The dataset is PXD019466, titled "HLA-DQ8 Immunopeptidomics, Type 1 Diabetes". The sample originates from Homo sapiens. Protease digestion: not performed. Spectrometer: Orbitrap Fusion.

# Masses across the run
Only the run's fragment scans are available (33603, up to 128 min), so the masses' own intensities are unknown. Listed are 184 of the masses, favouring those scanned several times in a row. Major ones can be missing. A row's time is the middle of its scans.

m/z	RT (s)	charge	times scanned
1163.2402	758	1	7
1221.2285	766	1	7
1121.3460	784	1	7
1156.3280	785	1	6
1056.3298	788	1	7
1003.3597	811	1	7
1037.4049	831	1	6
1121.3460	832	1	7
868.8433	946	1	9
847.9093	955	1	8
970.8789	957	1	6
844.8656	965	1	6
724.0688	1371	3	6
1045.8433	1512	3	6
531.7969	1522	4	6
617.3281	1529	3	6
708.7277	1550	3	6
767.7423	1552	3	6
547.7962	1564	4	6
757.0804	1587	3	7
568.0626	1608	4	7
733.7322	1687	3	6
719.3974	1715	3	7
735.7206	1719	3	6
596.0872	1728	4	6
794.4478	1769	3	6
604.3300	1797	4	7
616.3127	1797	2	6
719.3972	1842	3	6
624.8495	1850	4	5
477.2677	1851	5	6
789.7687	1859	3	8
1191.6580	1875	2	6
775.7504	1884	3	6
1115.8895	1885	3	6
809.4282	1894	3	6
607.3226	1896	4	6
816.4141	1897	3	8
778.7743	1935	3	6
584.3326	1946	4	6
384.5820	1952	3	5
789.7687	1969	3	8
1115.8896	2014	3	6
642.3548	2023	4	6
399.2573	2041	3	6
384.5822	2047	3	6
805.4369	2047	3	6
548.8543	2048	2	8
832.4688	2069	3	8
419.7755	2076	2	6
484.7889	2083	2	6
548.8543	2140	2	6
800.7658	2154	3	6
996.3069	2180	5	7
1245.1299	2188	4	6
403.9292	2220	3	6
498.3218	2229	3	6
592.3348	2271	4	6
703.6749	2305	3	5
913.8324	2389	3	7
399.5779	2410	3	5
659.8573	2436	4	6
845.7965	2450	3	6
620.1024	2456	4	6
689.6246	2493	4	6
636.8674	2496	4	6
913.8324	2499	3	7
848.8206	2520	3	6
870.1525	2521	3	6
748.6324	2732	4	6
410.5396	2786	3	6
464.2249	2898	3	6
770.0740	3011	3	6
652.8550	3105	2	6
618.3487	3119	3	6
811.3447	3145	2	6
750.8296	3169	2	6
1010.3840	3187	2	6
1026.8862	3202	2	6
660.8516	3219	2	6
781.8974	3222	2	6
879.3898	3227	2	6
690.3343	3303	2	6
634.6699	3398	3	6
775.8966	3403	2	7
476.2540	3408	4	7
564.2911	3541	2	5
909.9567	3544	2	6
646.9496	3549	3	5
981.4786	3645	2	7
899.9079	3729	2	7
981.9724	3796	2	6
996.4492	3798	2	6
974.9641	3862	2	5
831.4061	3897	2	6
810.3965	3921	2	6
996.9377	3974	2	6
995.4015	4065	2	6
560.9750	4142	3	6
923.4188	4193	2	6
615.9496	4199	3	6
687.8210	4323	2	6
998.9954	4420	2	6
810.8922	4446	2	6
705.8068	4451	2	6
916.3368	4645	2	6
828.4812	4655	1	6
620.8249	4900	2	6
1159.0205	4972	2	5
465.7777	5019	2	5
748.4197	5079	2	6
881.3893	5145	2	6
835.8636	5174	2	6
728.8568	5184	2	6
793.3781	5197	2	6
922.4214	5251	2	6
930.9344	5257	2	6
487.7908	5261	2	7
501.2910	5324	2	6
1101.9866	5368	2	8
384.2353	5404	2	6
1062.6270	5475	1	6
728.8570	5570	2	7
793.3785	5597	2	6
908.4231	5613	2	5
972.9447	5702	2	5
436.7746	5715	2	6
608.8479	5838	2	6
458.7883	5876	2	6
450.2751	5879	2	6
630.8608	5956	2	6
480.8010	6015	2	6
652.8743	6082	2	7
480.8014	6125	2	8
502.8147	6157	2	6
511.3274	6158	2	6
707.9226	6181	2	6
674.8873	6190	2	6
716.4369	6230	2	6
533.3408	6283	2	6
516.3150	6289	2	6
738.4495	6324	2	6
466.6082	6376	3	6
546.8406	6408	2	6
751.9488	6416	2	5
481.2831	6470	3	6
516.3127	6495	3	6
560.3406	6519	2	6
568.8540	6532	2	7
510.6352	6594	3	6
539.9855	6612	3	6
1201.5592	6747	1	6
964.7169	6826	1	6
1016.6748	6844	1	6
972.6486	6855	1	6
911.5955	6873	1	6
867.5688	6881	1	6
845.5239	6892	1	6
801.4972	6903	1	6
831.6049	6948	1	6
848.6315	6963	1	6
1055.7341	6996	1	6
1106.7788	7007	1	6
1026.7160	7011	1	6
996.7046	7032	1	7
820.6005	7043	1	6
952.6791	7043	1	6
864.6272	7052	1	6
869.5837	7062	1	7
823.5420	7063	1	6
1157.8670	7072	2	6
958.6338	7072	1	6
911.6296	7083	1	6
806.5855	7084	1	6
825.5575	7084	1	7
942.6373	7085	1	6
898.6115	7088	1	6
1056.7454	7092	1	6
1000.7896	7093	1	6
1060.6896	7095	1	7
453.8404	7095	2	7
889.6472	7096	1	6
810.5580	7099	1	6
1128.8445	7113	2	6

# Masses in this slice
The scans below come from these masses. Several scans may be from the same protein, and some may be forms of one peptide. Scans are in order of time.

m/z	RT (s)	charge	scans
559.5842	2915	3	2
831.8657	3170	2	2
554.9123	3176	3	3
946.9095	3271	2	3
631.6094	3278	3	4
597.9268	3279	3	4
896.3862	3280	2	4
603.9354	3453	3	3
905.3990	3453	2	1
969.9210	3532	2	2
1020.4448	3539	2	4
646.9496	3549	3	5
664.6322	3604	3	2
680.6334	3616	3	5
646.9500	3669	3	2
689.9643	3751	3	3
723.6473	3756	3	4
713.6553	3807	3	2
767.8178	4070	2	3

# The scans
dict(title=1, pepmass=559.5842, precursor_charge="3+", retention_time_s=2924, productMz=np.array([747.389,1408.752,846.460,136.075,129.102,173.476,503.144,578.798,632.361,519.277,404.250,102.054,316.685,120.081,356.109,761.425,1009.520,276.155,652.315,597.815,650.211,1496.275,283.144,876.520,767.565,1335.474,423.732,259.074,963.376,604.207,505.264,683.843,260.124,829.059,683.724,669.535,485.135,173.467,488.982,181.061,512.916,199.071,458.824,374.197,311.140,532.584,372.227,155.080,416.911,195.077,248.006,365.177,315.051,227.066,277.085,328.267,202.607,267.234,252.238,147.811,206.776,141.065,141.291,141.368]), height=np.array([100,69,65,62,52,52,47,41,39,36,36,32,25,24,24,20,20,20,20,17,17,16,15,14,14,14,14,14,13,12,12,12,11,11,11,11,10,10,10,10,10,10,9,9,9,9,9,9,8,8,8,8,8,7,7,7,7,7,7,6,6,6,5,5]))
Annotated peaks:
y2 +KE	276.155
y3 +K	404.250
y4 +D	519.277
y5 +L	632.361
y5(2+)	316.685
y6 +D	747.389
y6(2+)	374.197
y7 +V	846.460
y7(2+)	423.732
y8 +Y	1009.520
y8(2+)	505.264
y9(2+) +F	578.798
y10(2+) +M(+15.99)	652.315
b2-18	227.066
b3-18	356.109
b4-18	503.144
b5-18	650.211
a1	102.054
int(EM(+15.99)-18)	259.074
int(EM(+15.99))	277.085
int(FY-28)	283.144
int(FY)	311.140
int(DKK)	372.227
imm(F)	120.081
imm(Y)	136.075
Best hit: EDEM(+15.99)FYVDLDKKE [0.99]

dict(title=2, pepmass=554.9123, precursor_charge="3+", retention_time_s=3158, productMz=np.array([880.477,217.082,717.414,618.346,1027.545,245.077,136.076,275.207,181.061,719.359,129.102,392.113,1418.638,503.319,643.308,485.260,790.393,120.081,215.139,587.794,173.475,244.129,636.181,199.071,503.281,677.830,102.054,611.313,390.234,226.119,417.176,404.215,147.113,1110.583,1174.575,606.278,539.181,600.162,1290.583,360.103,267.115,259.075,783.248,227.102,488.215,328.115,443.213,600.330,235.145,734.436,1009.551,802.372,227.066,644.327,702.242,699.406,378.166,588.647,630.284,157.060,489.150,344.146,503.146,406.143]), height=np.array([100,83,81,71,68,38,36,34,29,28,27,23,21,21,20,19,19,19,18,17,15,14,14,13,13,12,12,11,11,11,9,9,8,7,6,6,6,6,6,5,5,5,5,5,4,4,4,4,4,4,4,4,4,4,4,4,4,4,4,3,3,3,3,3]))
Annotated peaks:
y1 +K	147.113
y2 +K	275.207
y3 +D	390.234
y4 +L	503.319
y5 +D	618.346
y6 +V	717.414
y7 +Y	880.477
y8 +F	1027.545
y9 +M(+15.99)	1174.575
y9(2+)	587.794
y11 +DE	1418.638
b2 +DE	245.077
b3 +D	360.103
b4 +E	489.150
b5 +M(+15.99)	636.181
b6 +F	783.248
y1-18	129.102
y5-18	600.330
y6-18	699.406
y9-64	1110.583
y10-18(2+)	643.308
b2-18	227.066
a2	217.082
int(DK)	244.129
int(DLD)	344.146
int(YVD)	378.166
int(DEM(+15.99))	392.113
int(VDLD)	443.213
int(DEM(+15.99)F)	539.181
imm(E)	102.054
imm(F)	120.081
imm(Y)	136.076
Best hit: DEDEM(+15.99)FYVDLDKK [0.99]

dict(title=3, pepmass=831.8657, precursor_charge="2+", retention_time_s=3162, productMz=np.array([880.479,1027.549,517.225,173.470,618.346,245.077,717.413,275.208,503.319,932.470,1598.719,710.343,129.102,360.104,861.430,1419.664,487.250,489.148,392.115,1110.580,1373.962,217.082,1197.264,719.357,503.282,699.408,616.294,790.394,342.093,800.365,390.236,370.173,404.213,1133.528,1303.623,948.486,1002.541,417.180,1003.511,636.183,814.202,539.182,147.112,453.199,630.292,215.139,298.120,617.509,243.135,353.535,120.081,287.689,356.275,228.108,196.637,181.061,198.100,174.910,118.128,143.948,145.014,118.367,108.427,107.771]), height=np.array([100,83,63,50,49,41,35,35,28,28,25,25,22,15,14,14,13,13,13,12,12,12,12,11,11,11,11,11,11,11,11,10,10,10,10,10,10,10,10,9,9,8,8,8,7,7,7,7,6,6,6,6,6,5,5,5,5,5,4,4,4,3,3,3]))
The same neutral mass as scan 2, at another charge and at about the same time. Shared peaks include scan 2's y1, y2, y3, y4, y5, y6, y7 and y8.
Annotated peaks:
y1 +K	147.112
y2 +K	275.208
y3 +D	390.236
y4 +L	503.319
y5 +D	618.346
y6 +V	717.413
y7 +Y	880.479
y8 +F	1027.549
y10 +EM(+15.99)	1303.623
b2 +DE	245.077
b3 +D	360.104
b4 +E	489.148
b5 +M(+15.99)	636.183
y1-18	129.102
y6-18	699.408
y9-64	1110.580
b3-18	342.093
a2	217.082
int(DEM(+15.99))	392.115
int(DEM(+15.99)F)	539.182
imm(F)	120.081
Best hit: DEDEM(+15.99)FYVDLDKK [0.99]

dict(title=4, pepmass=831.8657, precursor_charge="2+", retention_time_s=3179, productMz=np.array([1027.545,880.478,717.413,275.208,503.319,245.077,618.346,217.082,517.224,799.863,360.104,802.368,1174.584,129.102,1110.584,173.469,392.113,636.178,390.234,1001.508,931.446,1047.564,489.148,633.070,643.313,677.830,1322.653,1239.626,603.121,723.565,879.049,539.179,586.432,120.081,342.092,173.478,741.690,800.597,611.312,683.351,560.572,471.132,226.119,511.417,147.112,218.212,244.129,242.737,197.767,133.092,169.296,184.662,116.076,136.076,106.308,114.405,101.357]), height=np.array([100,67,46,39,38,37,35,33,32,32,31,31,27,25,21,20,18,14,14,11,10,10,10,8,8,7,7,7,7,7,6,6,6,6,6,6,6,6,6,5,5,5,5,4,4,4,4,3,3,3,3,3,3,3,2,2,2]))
Same precursor as scan 3 and at about the same time. Recurring here: scan 3's y1, y2, y3, y4, y5, y6, y7 and y8.
Annotated peaks:
y1 +K	147.112
y2 +K	275.208
y3 +D	390.234
y4 +L	503.319
y5 +D	618.346
y6 +V	717.413
y7 +Y	880.478
y8 +F	1027.545
y9 +M(+15.99)	1174.584
b2 +DE	245.077
b3 +D	360.104
b4 +E	489.148
b5 +M(+15.99)	636.178
y1-18	129.102
y9-64	1110.584
y10-64	1239.626
y10-18(2+)	643.313
b3-18	342.092
b4-18	471.132
a2	217.082
precursor-64(2+)	799.863
int(DK)	244.129
int(DEM(+15.99))	392.113
int(DEM(+15.99)F)	539.179
imm(F)	120.081
imm(Y)	136.076
Best hit: DEDEM(+15.99)FYVDLDKK [0.99]

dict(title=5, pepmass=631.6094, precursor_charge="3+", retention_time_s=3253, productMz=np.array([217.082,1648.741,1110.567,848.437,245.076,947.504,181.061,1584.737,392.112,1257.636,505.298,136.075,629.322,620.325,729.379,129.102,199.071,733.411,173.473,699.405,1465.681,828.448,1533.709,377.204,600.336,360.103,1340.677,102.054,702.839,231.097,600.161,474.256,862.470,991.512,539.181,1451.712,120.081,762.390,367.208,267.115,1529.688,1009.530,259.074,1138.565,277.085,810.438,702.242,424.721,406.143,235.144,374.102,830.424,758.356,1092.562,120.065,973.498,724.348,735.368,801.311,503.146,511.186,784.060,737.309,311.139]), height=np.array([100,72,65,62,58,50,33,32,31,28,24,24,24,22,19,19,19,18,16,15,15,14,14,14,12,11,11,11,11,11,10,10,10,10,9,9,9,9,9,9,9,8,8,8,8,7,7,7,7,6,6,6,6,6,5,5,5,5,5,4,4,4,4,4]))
Compared with scan 1, this peptide measures about 216.08 Da heavier. Shifted by that mass, divided by the ion's charge: that scan's y3 to 620.325 (y5 here), y5 to 848.437 (y7 here), y5(2+) to 424.721 (y7(2+) here).
Annotated peaks:
y1 +T	120.065
y3 +KE	377.204
y4 +K	505.298
y5 +D	620.325
y6 +L	733.411
y6(2+)	367.208
y7 +D	848.437
y7(2+)	424.721
y8 +V	947.504
y8(2+)	474.256
y9 +Y	1110.567
y10 +F	1257.636
y10(2+)	629.322
y11(2+) +M(+15.99)	702.839
y12 +E	1533.709
y13 +D	1648.741
b2 +DE	245.076
b3 +D	360.103
y1-18	102.054
y2-18	231.097
y7-18	830.424
y9-18	1092.562
y11-64	1340.677
y12-18(2+)	758.356
y13-64	1584.737
a2	217.082
int(EM(+15.99)-18)	259.074
int(EM(+15.99))	277.085
int(FY)	311.139
int(DEM(+15.99)-18)	374.102
int(DEM(+15.99))	392.112
int(DEM(+15.99)F)	539.181
imm(F)	120.081
imm(Y)	136.075
Best hit: DEDEM(+15.99)FYVDLDKKET [0.99]

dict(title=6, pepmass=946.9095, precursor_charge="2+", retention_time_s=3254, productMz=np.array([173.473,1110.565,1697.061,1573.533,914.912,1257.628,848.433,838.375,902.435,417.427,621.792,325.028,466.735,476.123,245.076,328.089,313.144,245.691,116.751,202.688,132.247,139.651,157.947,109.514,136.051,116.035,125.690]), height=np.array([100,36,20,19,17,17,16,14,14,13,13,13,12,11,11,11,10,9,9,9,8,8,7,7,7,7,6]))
The same neutral mass as scan 5, at another charge and at about the same time. Recurring here: scan 5's b2, y7, y9 and y10.
Annotated peaks:
y7	848.433
y9 +YV	1110.565
y10 +F	1257.628
b2 +DE	245.076
precursor-64(2+)	914.912
Best hit: DEDEM(+15.99)FYVDLDKKET [0.90]

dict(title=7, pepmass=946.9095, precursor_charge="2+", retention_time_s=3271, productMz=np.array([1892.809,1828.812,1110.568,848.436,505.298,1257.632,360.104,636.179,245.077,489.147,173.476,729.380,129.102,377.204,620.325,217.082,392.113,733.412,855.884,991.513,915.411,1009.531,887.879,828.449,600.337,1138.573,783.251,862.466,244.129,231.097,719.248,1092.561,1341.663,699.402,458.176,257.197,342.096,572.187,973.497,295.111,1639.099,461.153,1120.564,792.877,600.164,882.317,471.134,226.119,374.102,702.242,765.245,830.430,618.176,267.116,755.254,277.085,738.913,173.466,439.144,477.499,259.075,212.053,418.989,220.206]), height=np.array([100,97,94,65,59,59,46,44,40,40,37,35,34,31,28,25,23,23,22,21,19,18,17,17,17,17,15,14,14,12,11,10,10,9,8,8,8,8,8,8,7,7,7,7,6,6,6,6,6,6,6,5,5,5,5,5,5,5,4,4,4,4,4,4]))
The same precursor as scan 6 and at about the same time. Recurring here: scan 6's b2, y7, y9 and y10.
Annotated peaks:
y3 +KET	377.204
y4 +K	505.298
y5 +D	620.325
y6 +L	733.412
y7 +D	848.436
y9 +YV	1110.568
y10 +F	1257.632
b2 +DE	245.077
b3 +D	360.104
b4 +E	489.147
b5 +M(+15.99)	636.179
b6 +F	783.251
y2-18	231.097
y7-18	830.430
y9-18	1092.561
b3-18	342.096
b4-18	471.134
b5-64	572.187
b5-18	618.176
b6-64	719.248
b6-18	765.245
b7-64	882.317
a2	217.082
a4	461.153
a6	755.254
precursor	1892.809
int(DK)	244.129
int(KK)	257.197
int(EM(+15.99)-18)	259.075
int(M(+15.99)F-28)	267.116
int(EM(+15.99))	277.085
int(M(+15.99)F)	295.111
int(DEM(+15.99)-18)	374.102
int(DEM(+15.99))	392.113
int(M(+15.99)FY)	458.176
Best hit: DEDEM(+15.99)FYVDLDKKET [0.99]

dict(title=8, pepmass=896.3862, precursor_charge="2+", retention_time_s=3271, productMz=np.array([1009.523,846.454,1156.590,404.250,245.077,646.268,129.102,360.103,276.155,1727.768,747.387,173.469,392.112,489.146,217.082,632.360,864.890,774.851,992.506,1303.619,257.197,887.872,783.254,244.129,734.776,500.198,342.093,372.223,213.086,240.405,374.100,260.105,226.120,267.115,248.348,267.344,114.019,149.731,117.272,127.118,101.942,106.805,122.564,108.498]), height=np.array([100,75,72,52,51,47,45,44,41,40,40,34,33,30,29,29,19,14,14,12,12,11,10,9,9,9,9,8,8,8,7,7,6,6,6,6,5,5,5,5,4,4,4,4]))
Against scan 6, this peptide measures about 101.05 Da lighter. The peaks in common include that scan's b2. Moved by the same mass: that scan's y7 to 747.387 (y6 here), y9 to 1009.523 (y8 here), y10 to 1156.590 (y9 here).
Annotated peaks:
y2 +KE	276.155
y3 +K	404.250
y5 +LD	632.360
y6 +D	747.387
y7 +V	846.454
y8 +Y	1009.523
y9 +F	1156.590
y10 +M(+15.99)	1303.619
b2 +DE	245.077
b3 +D	360.103
b4 +E	489.146
b6 +M(+15.99)F	783.254
b3-18	342.093
a2	217.082
precursor-17(2+)	887.872
int(DK)	244.129
int(KK)	257.197
int(DKK)	372.223
int(DEM(+15.99)-18)	374.100
int(DEM(+15.99))	392.112
Best hit: DEDEM(+15.99)FYVDLDKKE [0.99]

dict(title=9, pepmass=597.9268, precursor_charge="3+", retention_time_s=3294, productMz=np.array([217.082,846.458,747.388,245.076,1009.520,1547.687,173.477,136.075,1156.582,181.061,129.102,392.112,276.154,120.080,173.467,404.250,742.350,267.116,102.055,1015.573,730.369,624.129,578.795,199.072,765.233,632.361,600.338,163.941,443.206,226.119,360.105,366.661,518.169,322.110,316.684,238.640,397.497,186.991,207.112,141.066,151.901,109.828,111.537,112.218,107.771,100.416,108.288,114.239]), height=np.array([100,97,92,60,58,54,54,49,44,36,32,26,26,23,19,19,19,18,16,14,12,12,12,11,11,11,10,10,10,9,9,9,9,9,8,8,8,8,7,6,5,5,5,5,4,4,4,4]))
The same neutral mass as scan 8, at another charge and at about the same time. Shared peaks include that scan's b3, y2, y3, y5, y6, y7, y8 and y9.
Annotated peaks:
y2 +KE	276.154
y3 +K	404.250
y5 +LD	632.361
y5(2+)	316.684
y6 +D	747.388
y7 +V	846.458
y8 +Y	1009.520
y9 +F	1156.582
y9(2+)	578.795
y12 +DEM(+15.99)	1547.687
b2 +DE	245.076
b3 +D	360.105
y6-17	730.369
b6-18	765.233
a2	217.082
int(DEM(+15.99))	392.112
imm(E)	102.055
imm(F)	120.080
imm(Y)	136.075
Best hit: DEDEM(+15.99)FYVDLDKKE [0.99]

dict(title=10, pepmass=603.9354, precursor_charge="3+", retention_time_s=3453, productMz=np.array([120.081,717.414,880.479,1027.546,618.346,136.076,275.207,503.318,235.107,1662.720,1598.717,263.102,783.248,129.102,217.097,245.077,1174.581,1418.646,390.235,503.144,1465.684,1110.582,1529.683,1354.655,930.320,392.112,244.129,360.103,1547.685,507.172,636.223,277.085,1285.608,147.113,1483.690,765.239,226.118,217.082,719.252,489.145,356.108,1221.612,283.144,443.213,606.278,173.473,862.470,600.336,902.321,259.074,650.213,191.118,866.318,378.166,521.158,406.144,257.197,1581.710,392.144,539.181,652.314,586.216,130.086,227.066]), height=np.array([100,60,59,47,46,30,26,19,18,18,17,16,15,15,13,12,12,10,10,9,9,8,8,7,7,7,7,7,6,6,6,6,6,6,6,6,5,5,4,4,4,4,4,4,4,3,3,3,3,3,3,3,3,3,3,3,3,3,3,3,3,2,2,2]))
Against scan 3, this peptide measures about 147.07 Da heavier. Shared peaks include that scan's y1, y2, y3, y4, y5, y6, y7 and y8. Moved by the same mass: that scan's b2 to 392.144 (b3 here), b3 to 507.172 (b4 here), b5 to 783.248 (b6 here).
Annotated peaks:
y1 +K	147.113
y2 +K	275.207
y3 +D	390.235
y4 +L	503.318
y5 +D	618.346
y6 +V	717.414
y7 +Y	880.479
y8 +F	1027.546
y9 +M(+15.99)	1174.581
y10(2+) +E	652.314
y11 +D	1418.646
y12 +E	1547.685
y13 +D	1662.720
b2 +FD	263.102
b3 +E	392.144
b4 +D	507.172
b6 +EM(+15.99)	783.248
b7 +F	930.320
y1-18	129.102
y1-17	130.086
y2-18	257.197
y5-18	600.336
y7-18	862.470
y9-64	1110.582
y10-18	1285.608
y11-64	1354.655
y12-64	1483.690
y12-18	1529.683
y13-64	1598.717
b6-64	719.252
b6-18	765.239
b7-64	866.318
a2	235.107
a7	902.321
int(DE-28)	217.082
int(DE-18)	227.066
int(DK)	244.129
int(DE)	245.077
int(EM(+15.99)-18)	259.074
int(EM(+15.99))	277.085
int(DED)	360.103
int(YVD)	378.166
int(DEM(+15.99))	392.112
int(VDLD)	443.213
int(DEDE)	489.145
int(EDEM(+15.99))	521.158
int(DEM(+15.99)F)	539.181
imm(F)	120.081
imm(Y)	136.076
Best hit: FDEDEM(+15.99)FYVDLDKK [0.99]

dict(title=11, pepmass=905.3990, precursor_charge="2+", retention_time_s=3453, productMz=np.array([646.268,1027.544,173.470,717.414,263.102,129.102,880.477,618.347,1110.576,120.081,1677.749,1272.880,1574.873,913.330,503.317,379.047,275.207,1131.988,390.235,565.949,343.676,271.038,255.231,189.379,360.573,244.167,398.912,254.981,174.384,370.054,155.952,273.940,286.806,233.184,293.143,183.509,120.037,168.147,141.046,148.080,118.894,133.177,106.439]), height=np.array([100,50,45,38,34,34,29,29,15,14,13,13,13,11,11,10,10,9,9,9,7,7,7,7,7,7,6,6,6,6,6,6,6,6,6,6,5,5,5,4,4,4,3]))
The same neutral mass as scan 10, at another charge and at about the same time. The peaks in common include scan 10's b2, y2, y3, y4, y5, y6, y7 and y8.
Annotated peaks:
y2 +KK	275.207
y3 +D	390.235
y4 +L	503.317
y5 +D	618.347
y6 +V	717.414
y7 +Y	880.477
y8 +F	1027.544
b2 +FD	263.102
y1-18	129.102
y9-64	1110.576
imm(F)	120.081
Best hit: FDEDEM(+15.99)FYVDLDKK [0.99]

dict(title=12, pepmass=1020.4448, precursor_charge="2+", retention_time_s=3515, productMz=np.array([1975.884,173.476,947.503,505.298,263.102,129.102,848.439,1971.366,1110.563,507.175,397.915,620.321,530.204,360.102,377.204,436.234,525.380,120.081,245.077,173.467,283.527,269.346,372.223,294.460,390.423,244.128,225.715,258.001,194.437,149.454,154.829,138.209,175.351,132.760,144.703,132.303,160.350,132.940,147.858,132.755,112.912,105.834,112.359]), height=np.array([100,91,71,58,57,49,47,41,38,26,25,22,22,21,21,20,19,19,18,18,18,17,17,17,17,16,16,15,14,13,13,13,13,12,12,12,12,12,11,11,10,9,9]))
Against scan 5, this peptide measures about 147.07 Da heavier. Recurring here: scan 5's y3, y4, y5, y7, y8 and y9. Shifted by that mass: that scan's b3 to 507.175 (b4 here).
Annotated peaks:
y3 +KET	377.204
y4 +K	505.298
y5 +D	620.321
y7 +DL	848.439
y8 +V	947.503
y9 +Y	1110.563
b2 +FD	263.102
b4 +ED	507.175
int(DED)	360.102
int(DKK)	372.223
imm(F)	120.081
Best hit: FDEDEM(+15.99)FYVDLDKKET [0.99]

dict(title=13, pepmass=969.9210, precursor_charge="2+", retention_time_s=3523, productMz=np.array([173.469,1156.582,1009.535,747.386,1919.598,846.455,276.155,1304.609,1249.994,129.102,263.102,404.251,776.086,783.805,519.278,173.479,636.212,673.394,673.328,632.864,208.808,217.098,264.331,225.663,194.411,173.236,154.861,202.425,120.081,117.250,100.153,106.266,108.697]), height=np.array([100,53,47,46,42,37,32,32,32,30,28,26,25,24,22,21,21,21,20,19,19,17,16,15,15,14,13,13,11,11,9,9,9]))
Relative to scan 12, the neutral mass is about 101.05 Da lighter. Recurring here: that scan's b2. Moved by the same mass: scan 12's y3 to 276.155 (y2 here), y4 to 404.251 (y3 here), y5 to 519.278 (y4 here), y7 to 747.386 (y6 here), y8 to 846.455 (y7 here).
Annotated peaks:
y2 +KE	276.155
y3 +K	404.251
y4 +D	519.278
y6 +DL	747.386
y7 +V	846.455
y9 +FY	1156.582
b2 +FD	263.102
b5 +EDE	636.212
imm(F)	120.081
Best hit: FDEDEM(+15.99)FYVDLDKKE [0.99]

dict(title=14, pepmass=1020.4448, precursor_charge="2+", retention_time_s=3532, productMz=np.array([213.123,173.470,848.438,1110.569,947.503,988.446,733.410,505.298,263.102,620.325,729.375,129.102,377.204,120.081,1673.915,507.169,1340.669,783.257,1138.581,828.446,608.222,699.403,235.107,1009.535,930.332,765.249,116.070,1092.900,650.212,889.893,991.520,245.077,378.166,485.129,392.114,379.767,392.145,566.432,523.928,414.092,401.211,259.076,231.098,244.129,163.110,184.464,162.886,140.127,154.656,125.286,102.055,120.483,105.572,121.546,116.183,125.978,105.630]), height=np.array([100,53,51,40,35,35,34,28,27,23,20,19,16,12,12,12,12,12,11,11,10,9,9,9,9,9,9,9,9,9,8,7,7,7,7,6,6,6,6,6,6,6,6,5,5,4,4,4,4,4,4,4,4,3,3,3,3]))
Same precursor as scan 12 and at about the same time. The peaks in common include scan 12's b2, b4, y3, y4, y5, y7, y8 and y9.
Annotated peaks:
y3 +KET	377.204
y4 +K	505.298
y5 +D	620.325
y6 +L	733.410
y7 +D	848.438
y8 +V	947.503
y9 +Y	1110.569
b2 +FD	263.102
b3 +E	392.145
b4 +D	507.169
b6 +EM(+15.99)	783.257
y1-18	102.055
y2-18	231.098
y11-64	1340.669
b6-18	765.249
a2	235.107
precursor-64(2+)	988.446
int(DK)	244.129
int(DE)	245.077
int(YVD)	378.166
int(DEM(+15.99))	392.114
imm(F)	120.081
Best hit: FDEDEM(+15.99)FYVDLDKKET [0.99]

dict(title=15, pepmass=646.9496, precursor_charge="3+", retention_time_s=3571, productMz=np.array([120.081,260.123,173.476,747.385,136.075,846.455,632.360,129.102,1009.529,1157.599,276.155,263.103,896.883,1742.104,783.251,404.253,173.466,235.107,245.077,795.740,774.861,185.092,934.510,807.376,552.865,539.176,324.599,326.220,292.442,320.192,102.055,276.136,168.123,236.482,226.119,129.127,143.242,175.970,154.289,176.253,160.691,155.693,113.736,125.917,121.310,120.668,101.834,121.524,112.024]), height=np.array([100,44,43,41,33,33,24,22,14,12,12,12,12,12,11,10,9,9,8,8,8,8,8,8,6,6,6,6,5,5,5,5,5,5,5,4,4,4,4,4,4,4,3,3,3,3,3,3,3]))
The same neutral mass as scan 13, in a different charge state. Shared peaks include that scan's b2, y2, y3, y6 and y7.
Annotated peaks:
y2 +KE	276.155
y3 +K	404.253
y5 +LD	632.360
y6 +D	747.385
y7 +V	846.455
y8 +Y	1009.529
b2 +FD	263.103
b6	783.251
a2	235.107
int(DE)	245.077
imm(E)	102.055
imm(F)	120.081
imm(Y)	136.075
Best hit: FDEDEM(+15.99)FYVDLDKKE [0.99]

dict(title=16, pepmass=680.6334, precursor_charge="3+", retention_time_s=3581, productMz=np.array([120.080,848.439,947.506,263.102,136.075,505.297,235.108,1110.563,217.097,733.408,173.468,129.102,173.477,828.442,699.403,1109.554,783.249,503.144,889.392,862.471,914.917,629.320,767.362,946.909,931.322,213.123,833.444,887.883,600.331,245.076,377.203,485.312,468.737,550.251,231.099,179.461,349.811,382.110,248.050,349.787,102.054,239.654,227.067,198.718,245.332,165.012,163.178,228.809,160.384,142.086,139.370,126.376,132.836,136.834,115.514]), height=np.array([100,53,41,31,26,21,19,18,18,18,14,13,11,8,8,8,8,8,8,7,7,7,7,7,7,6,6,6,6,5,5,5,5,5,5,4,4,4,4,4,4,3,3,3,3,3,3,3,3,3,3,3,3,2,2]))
The same neutral mass as scan 12, at another charge. Recurring here: that scan's b2, y3, y4, y7, y8 and y9.
Annotated peaks:
y3 +KET	377.203
y4 +K	505.297
y6 +LD	733.408
y7 +D	848.439
y8 +V	947.506
y9 +Y	1110.563
y10(2+) +F	629.320
y12(2+) +EM(+15.99)	767.362
y13(3+) +D	550.251
y14(2+) +E	889.392
y15(2+) +D	946.909
b2 +FD	263.102
b6	783.249
y1-18	102.054
y2-18	231.099
b14-17(2+)	887.883
a2	235.108
int(DE-18)	227.067
int(DE)	245.076
imm(F)	120.080
imm(Y)	136.075
Best hit: FDEDEM(+15.99)FYVDLDKKET [0.99]

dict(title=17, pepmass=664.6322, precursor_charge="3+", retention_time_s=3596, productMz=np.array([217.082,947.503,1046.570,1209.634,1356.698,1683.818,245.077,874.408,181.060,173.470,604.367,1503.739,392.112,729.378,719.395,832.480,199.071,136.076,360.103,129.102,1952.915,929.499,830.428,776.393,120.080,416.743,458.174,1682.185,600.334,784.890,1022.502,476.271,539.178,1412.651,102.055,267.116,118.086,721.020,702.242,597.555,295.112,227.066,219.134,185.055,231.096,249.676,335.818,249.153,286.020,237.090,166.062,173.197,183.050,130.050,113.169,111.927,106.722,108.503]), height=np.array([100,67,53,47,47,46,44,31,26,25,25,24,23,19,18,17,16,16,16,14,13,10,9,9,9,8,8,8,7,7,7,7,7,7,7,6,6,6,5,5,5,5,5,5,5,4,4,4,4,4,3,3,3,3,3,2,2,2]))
Compared with scan 5, the neutral mass is about 99.07 Da heavier. The peaks in common include that scan's b2 and b3. Moved by the same mass: scan 5's y1 to 219.134 (y2 here), y3 to 476.271 (y4 here), y4 to 604.367 (y5 here), y5 to 719.395 (y6 here), y6 to 832.480 (y7 here).
Annotated peaks:
y1 +V	118.086
y2 +T	219.134
y4 +KE	476.271
y5 +K	604.367
y6 +D	719.395
y7 +L	832.480
y7(2+)	416.743
y8 +D	947.503
y9 +V	1046.570
y10 +Y	1209.634
y11 +F	1356.698
y12 +M(+15.99)	1503.739
y14(2+) +DE	874.408
b2 +DE	245.077
b3 +D	360.103
y8-18	929.499
y14-64	1683.818
b2-18	227.066
a2	217.082
int(ET)	231.096
int(M(+15.99)F-28)	267.116
int(M(+15.99)F)	295.112
int(DEM(+15.99))	392.112
int(M(+15.99)FY)	458.174
int(DEM(+15.99)F)	539.178
imm(E)	102.055
imm(F)	120.080
imm(Y)	136.076
Best hit: DEDEM(+15.99)FYVDLDKKETV [0.99]

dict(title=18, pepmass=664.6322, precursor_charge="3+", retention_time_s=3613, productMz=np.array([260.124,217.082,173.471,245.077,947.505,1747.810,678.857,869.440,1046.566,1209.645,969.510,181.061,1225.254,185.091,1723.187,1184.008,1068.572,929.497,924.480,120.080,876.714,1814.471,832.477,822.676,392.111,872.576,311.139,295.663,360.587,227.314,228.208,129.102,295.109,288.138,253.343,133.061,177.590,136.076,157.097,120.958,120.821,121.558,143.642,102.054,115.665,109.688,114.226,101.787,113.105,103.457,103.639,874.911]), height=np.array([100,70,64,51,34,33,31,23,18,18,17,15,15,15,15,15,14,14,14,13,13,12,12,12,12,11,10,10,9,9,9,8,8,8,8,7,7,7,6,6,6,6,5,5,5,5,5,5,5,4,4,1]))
Same precursor as scan 17 and at about the same time. Recurring here: that scan's b2, y7, y8, y9 and y10.
Annotated peaks:
y7	832.477
y8 +D	947.505
y9 +V	1046.566
y10 +Y	1209.645
y11(2+) +F	678.857
y14 +DEM(+15.99)	1747.810
b2 +DE	245.077
y8-18	929.497
a2	217.082
int(DEM(+15.99))	392.111
imm(E)	102.054
imm(F)	120.080
imm(Y)	136.076
Best hit: DEDEM(+15.99)FYVDLDKKETV [0.90]

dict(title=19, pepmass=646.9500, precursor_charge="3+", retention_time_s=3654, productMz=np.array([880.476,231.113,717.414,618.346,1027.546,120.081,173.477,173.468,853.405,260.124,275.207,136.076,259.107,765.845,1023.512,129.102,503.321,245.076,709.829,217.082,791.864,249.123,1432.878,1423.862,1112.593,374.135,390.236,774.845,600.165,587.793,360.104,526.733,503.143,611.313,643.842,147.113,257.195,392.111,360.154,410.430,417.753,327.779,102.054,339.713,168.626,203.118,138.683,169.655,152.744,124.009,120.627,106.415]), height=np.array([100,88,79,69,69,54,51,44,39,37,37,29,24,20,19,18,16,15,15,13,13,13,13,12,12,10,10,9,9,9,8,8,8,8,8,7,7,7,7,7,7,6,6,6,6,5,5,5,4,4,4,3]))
Relative to scan 10, this peptide measures about 129.04 Da heavier. The peaks in common include that scan's y1, y2, y3, y4, y5, y6, y7 and y8.
Annotated peaks:
y1 +K	147.113
y2 +K	275.207
y3 +D	390.236
y4 +L	503.321
y5 +D	618.346
y6 +V	717.414
y7 +Y	880.476
y8 +F	1027.546
y9(2+) +M(+15.99)	587.793
y11(2+) +DE	709.829
y1-18	129.102
y2-18	257.195
b2-18	259.107
b3-18	374.135
a1	102.054
a2	249.123
int(DE-28)	217.082
int(DE)	245.076
int(DED)	360.104
int(DEM(+15.99))	392.111
imm(F)	120.081
imm(Y)	136.076
Best hit: EFDEDEM(+15.99)FYVDLDKK [0.99]

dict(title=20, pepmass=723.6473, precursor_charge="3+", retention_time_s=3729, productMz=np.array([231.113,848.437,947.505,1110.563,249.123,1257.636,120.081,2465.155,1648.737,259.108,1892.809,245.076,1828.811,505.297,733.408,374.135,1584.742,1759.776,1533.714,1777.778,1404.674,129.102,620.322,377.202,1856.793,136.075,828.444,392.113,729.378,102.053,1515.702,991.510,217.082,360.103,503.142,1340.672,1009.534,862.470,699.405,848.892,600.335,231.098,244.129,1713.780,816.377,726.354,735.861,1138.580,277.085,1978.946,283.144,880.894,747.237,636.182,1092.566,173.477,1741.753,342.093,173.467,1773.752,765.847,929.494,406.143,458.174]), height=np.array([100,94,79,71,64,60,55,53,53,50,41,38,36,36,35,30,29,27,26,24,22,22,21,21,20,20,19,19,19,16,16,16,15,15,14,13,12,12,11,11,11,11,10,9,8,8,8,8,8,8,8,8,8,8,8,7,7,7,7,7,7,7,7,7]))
Compared with scan 16, this peptide measures about 129.04 Da heavier. Shared peaks include that scan's y3, y4, y6, y7, y8 and y9.
Annotated peaks:
y3 +KET	377.202
y4 +K	505.297
y5 +D	620.322
y6 +L	733.408
y7 +D	848.437
y8 +V	947.505
y9 +Y	1110.563
y10 +F	1257.636
y11 +M(+15.99)	1404.674
y12 +E	1533.714
y13 +D	1648.737
y14 +E	1777.778
y15 +D	1892.809
y2-18	231.098
y8-18	929.494
y9-18	1092.566
y11-64	1340.672
y12-18	1515.702
y13-64	1584.742
y14-64	1713.780
y14-18	1759.776
y15-64	1828.811
b2-18	259.108
b3-18	374.135
a1	102.053
a2	249.123
int(DE-28)	217.082
int(DK)	244.129
int(DE)	245.076
int(EM(+15.99))	277.085
int(DED-18)	342.093
int(DED)	360.103
int(DEM(+15.99))	392.113
int(M(+15.99)FY)	458.174
imm(F)	120.081
imm(Y)	136.075
Best hit: EFDEDEM(+15.99)FYVDLDKKET [0.99]

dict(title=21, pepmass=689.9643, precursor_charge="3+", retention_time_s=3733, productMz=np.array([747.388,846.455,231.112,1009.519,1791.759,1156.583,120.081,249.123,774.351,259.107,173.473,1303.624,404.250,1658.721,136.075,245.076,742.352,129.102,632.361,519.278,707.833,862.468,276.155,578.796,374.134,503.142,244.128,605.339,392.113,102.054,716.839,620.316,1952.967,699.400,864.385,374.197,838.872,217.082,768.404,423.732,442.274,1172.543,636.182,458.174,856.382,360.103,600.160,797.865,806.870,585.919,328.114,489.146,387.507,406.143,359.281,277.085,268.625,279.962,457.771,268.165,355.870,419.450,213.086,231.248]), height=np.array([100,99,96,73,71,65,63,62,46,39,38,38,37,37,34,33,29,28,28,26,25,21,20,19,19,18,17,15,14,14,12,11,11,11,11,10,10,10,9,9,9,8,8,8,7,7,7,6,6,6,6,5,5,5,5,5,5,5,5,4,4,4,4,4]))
Compared with scan 20, this peptide measures about 101.05 Da lighter. Shifted by that mass: that scan's y3 to 276.155 (y2 here), y4 to 404.250 (y3 here), y5 to 519.278 (y4 here), y6 to 632.361 (y5 here), y7 to 747.388 (y6 here).
Annotated peaks:
y2 +KE	276.155
y3 +K	404.250
y4 +D	519.278
y5 +L	632.361
y6 +D	747.388
y6(2+)	374.197
y7 +V	846.455
y7(2+)	423.732
y8 +Y	1009.519
y9 +F	1156.583
y9(2+)	578.796
y10 +M(+15.99)	1303.624
y11(2+) +E	716.839
y12(2+) +D	774.351
y13(2+) +E	838.872
y14 +D	1791.759
y11-18(2+)	707.833
y12-64(2+)	742.352
y13-18	1658.721
y13-64(2+)	806.870
b2-18	259.107
b3-18	374.134
a1	102.054
a2	249.123
int(DE-28)	217.082
int(DK)	244.128
int(DE)	245.076
int(EM(+15.99))	277.085
int(DED)	360.103
int(DEM(+15.99))	392.113
int(M(+15.99)FY)	458.174
int(DEDE)	489.146
imm(F)	120.081
imm(Y)	136.075
Best hit: EFDEDEM(+15.99)FYVDLDKKE [0.99]

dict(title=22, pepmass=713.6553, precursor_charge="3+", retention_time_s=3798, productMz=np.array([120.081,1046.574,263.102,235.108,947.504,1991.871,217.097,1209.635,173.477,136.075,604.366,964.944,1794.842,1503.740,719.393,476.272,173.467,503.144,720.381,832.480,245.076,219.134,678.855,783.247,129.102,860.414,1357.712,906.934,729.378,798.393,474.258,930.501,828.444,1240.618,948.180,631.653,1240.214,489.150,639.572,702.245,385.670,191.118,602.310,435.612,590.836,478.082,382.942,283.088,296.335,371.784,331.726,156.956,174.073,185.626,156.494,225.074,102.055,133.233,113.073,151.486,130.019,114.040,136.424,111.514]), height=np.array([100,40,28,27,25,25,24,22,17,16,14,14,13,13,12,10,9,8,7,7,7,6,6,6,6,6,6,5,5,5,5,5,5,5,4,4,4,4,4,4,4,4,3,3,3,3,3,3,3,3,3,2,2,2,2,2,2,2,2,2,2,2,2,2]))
Compared with scan 16, the neutral mass is about 99.07 Da heavier. The peaks in common include scan 16's b2 and b6. Moved by the same mass: scan 16's y3 to 476.272 (y4 here), y4 to 604.366 (y5 here), y6 to 832.480 (y7 here), y7 to 947.504 (y8 here), y8 to 1046.574 (y9 here).
Annotated peaks:
y2 +TV	219.134
y4 +KE	476.272
y5 +K	604.366
y6 +D	719.393
y7 +L	832.480
y8 +D	947.504
y8(2+)	474.258
y9 +V	1046.574
y10 +Y	1209.635
y11(2+) +F	678.855
y12 +M(+15.99)	1503.740
y16	1991.871
b2 +FD	263.102
b6	783.247
a2	235.108
int(DE)	245.076
int(DEDE)	489.150
imm(E)	102.055
imm(F)	120.081
imm(Y)	136.075
Best hit: FDEDEM(+15.99)FYVDLDKKETV [0.99]

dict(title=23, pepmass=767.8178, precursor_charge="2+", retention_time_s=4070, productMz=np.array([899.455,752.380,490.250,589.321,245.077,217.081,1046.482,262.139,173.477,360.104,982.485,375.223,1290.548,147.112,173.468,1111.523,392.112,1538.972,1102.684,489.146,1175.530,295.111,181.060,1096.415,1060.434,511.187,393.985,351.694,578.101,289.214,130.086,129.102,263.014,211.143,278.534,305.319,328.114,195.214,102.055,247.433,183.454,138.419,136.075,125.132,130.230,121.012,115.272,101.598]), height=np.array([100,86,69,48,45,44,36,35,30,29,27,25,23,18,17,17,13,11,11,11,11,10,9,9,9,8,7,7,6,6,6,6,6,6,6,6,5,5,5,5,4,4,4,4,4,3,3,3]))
Relative to scan 2, this peptide measures about 128.09 Da lighter. Shared peaks include scan 2's b2, b3, b4 and y1. Moved by the same mass: scan 2's y3 to 262.139 (y2 here), y4 to 375.223 (y3 here), y5 to 490.250 (y4 here), y6 to 589.321 (y5 here), y7 to 752.380 (y6 here).
Annotated peaks:
y1 +K	147.112
y2 +D	262.139
y3 +L	375.223
y4 +D	490.250
y5 +V	589.321
y6 +Y	752.380
y7 +F	899.455
y8 +M(+15.99)	1046.482
y9 +E	1175.530
y10 +D	1290.548
b2 +DE	245.077
b3 +D	360.104
b4 +E	489.146
y1-18	129.102
y1-17	130.086
y8-64	982.485
y9-64	1111.523
b9-64	1096.415
a2	217.081
int(M(+15.99)F)	295.111
int(DEM(+15.99))	392.112
imm(E)	102.055
imm(Y)	136.075
Best hit: DEDEM(+15.99)FYVDLDK [0.99]

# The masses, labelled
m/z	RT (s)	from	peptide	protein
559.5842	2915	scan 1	EDEM(+15.99)FYVDLDKKE	HLA-DPA1
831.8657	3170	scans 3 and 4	DEDEM(+15.99)FYVDLDKK	HLA-DPA1
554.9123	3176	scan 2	DEDEM(+15.99)FYVDLDKK	HLA-DPA1
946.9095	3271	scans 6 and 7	DEDEM(+15.99)FYVDLDKKET	HLA-DPA1
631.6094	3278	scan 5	DEDEM(+15.99)FYVDLDKKET	HLA-DPA1
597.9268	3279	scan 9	DEDEM(+15.99)FYVDLDKKE	HLA-DPA1
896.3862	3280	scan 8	DEDEM(+15.99)FYVDLDKKE	HLA-DPA1
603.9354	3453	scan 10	FDEDEM(+15.99)FYVDLDKK	HLA-DPA1
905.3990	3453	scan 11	FDEDEM(+15.99)FYVDLDKK	HLA-DPA1
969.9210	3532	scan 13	FDEDEM(+15.99)FYVDLDKKE	HLA-DPA1
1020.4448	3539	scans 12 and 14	FDEDEM(+15.99)FYVDLDKKET	HLA-DPA1
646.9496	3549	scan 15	FDEDEM(+15.99)FYVDLDKKE	HLA-DPA1
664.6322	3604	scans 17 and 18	DEDEM(+15.99)FYVDLDKKETV	HLA-DPA1
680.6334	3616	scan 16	FDEDEM(+15.99)FYVDLDKKET	HLA-DPA1
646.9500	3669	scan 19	EFDEDEM(+15.99)FYVDLDKK	HLA-DPA1
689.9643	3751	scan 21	EFDEDEM(+15.99)FYVDLDKKE	HLA-DPA1
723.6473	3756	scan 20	EFDEDEM(+15.99)FYVDLDKKET	HLA-DPA1
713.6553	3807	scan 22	FDEDEM(+15.99)FYVDLDKKETV	HLA-DPA1
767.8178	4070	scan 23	DEDEM(+15.99)FYVDLDK	HLA-DPA1

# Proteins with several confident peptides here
- Scans 1, 2, 3, 4, 5, 6, 7, 8, 9, 10, 11, 12, 13, 14, 15, 16, 17, 18, 19, 20, 21, 22 and 23: 13 peptides of HLA class II histocompatibility antigen, DP alpha 1 chain (HLA-DPA1, P20036). These scans cover residues 56-73 of its 260 residues.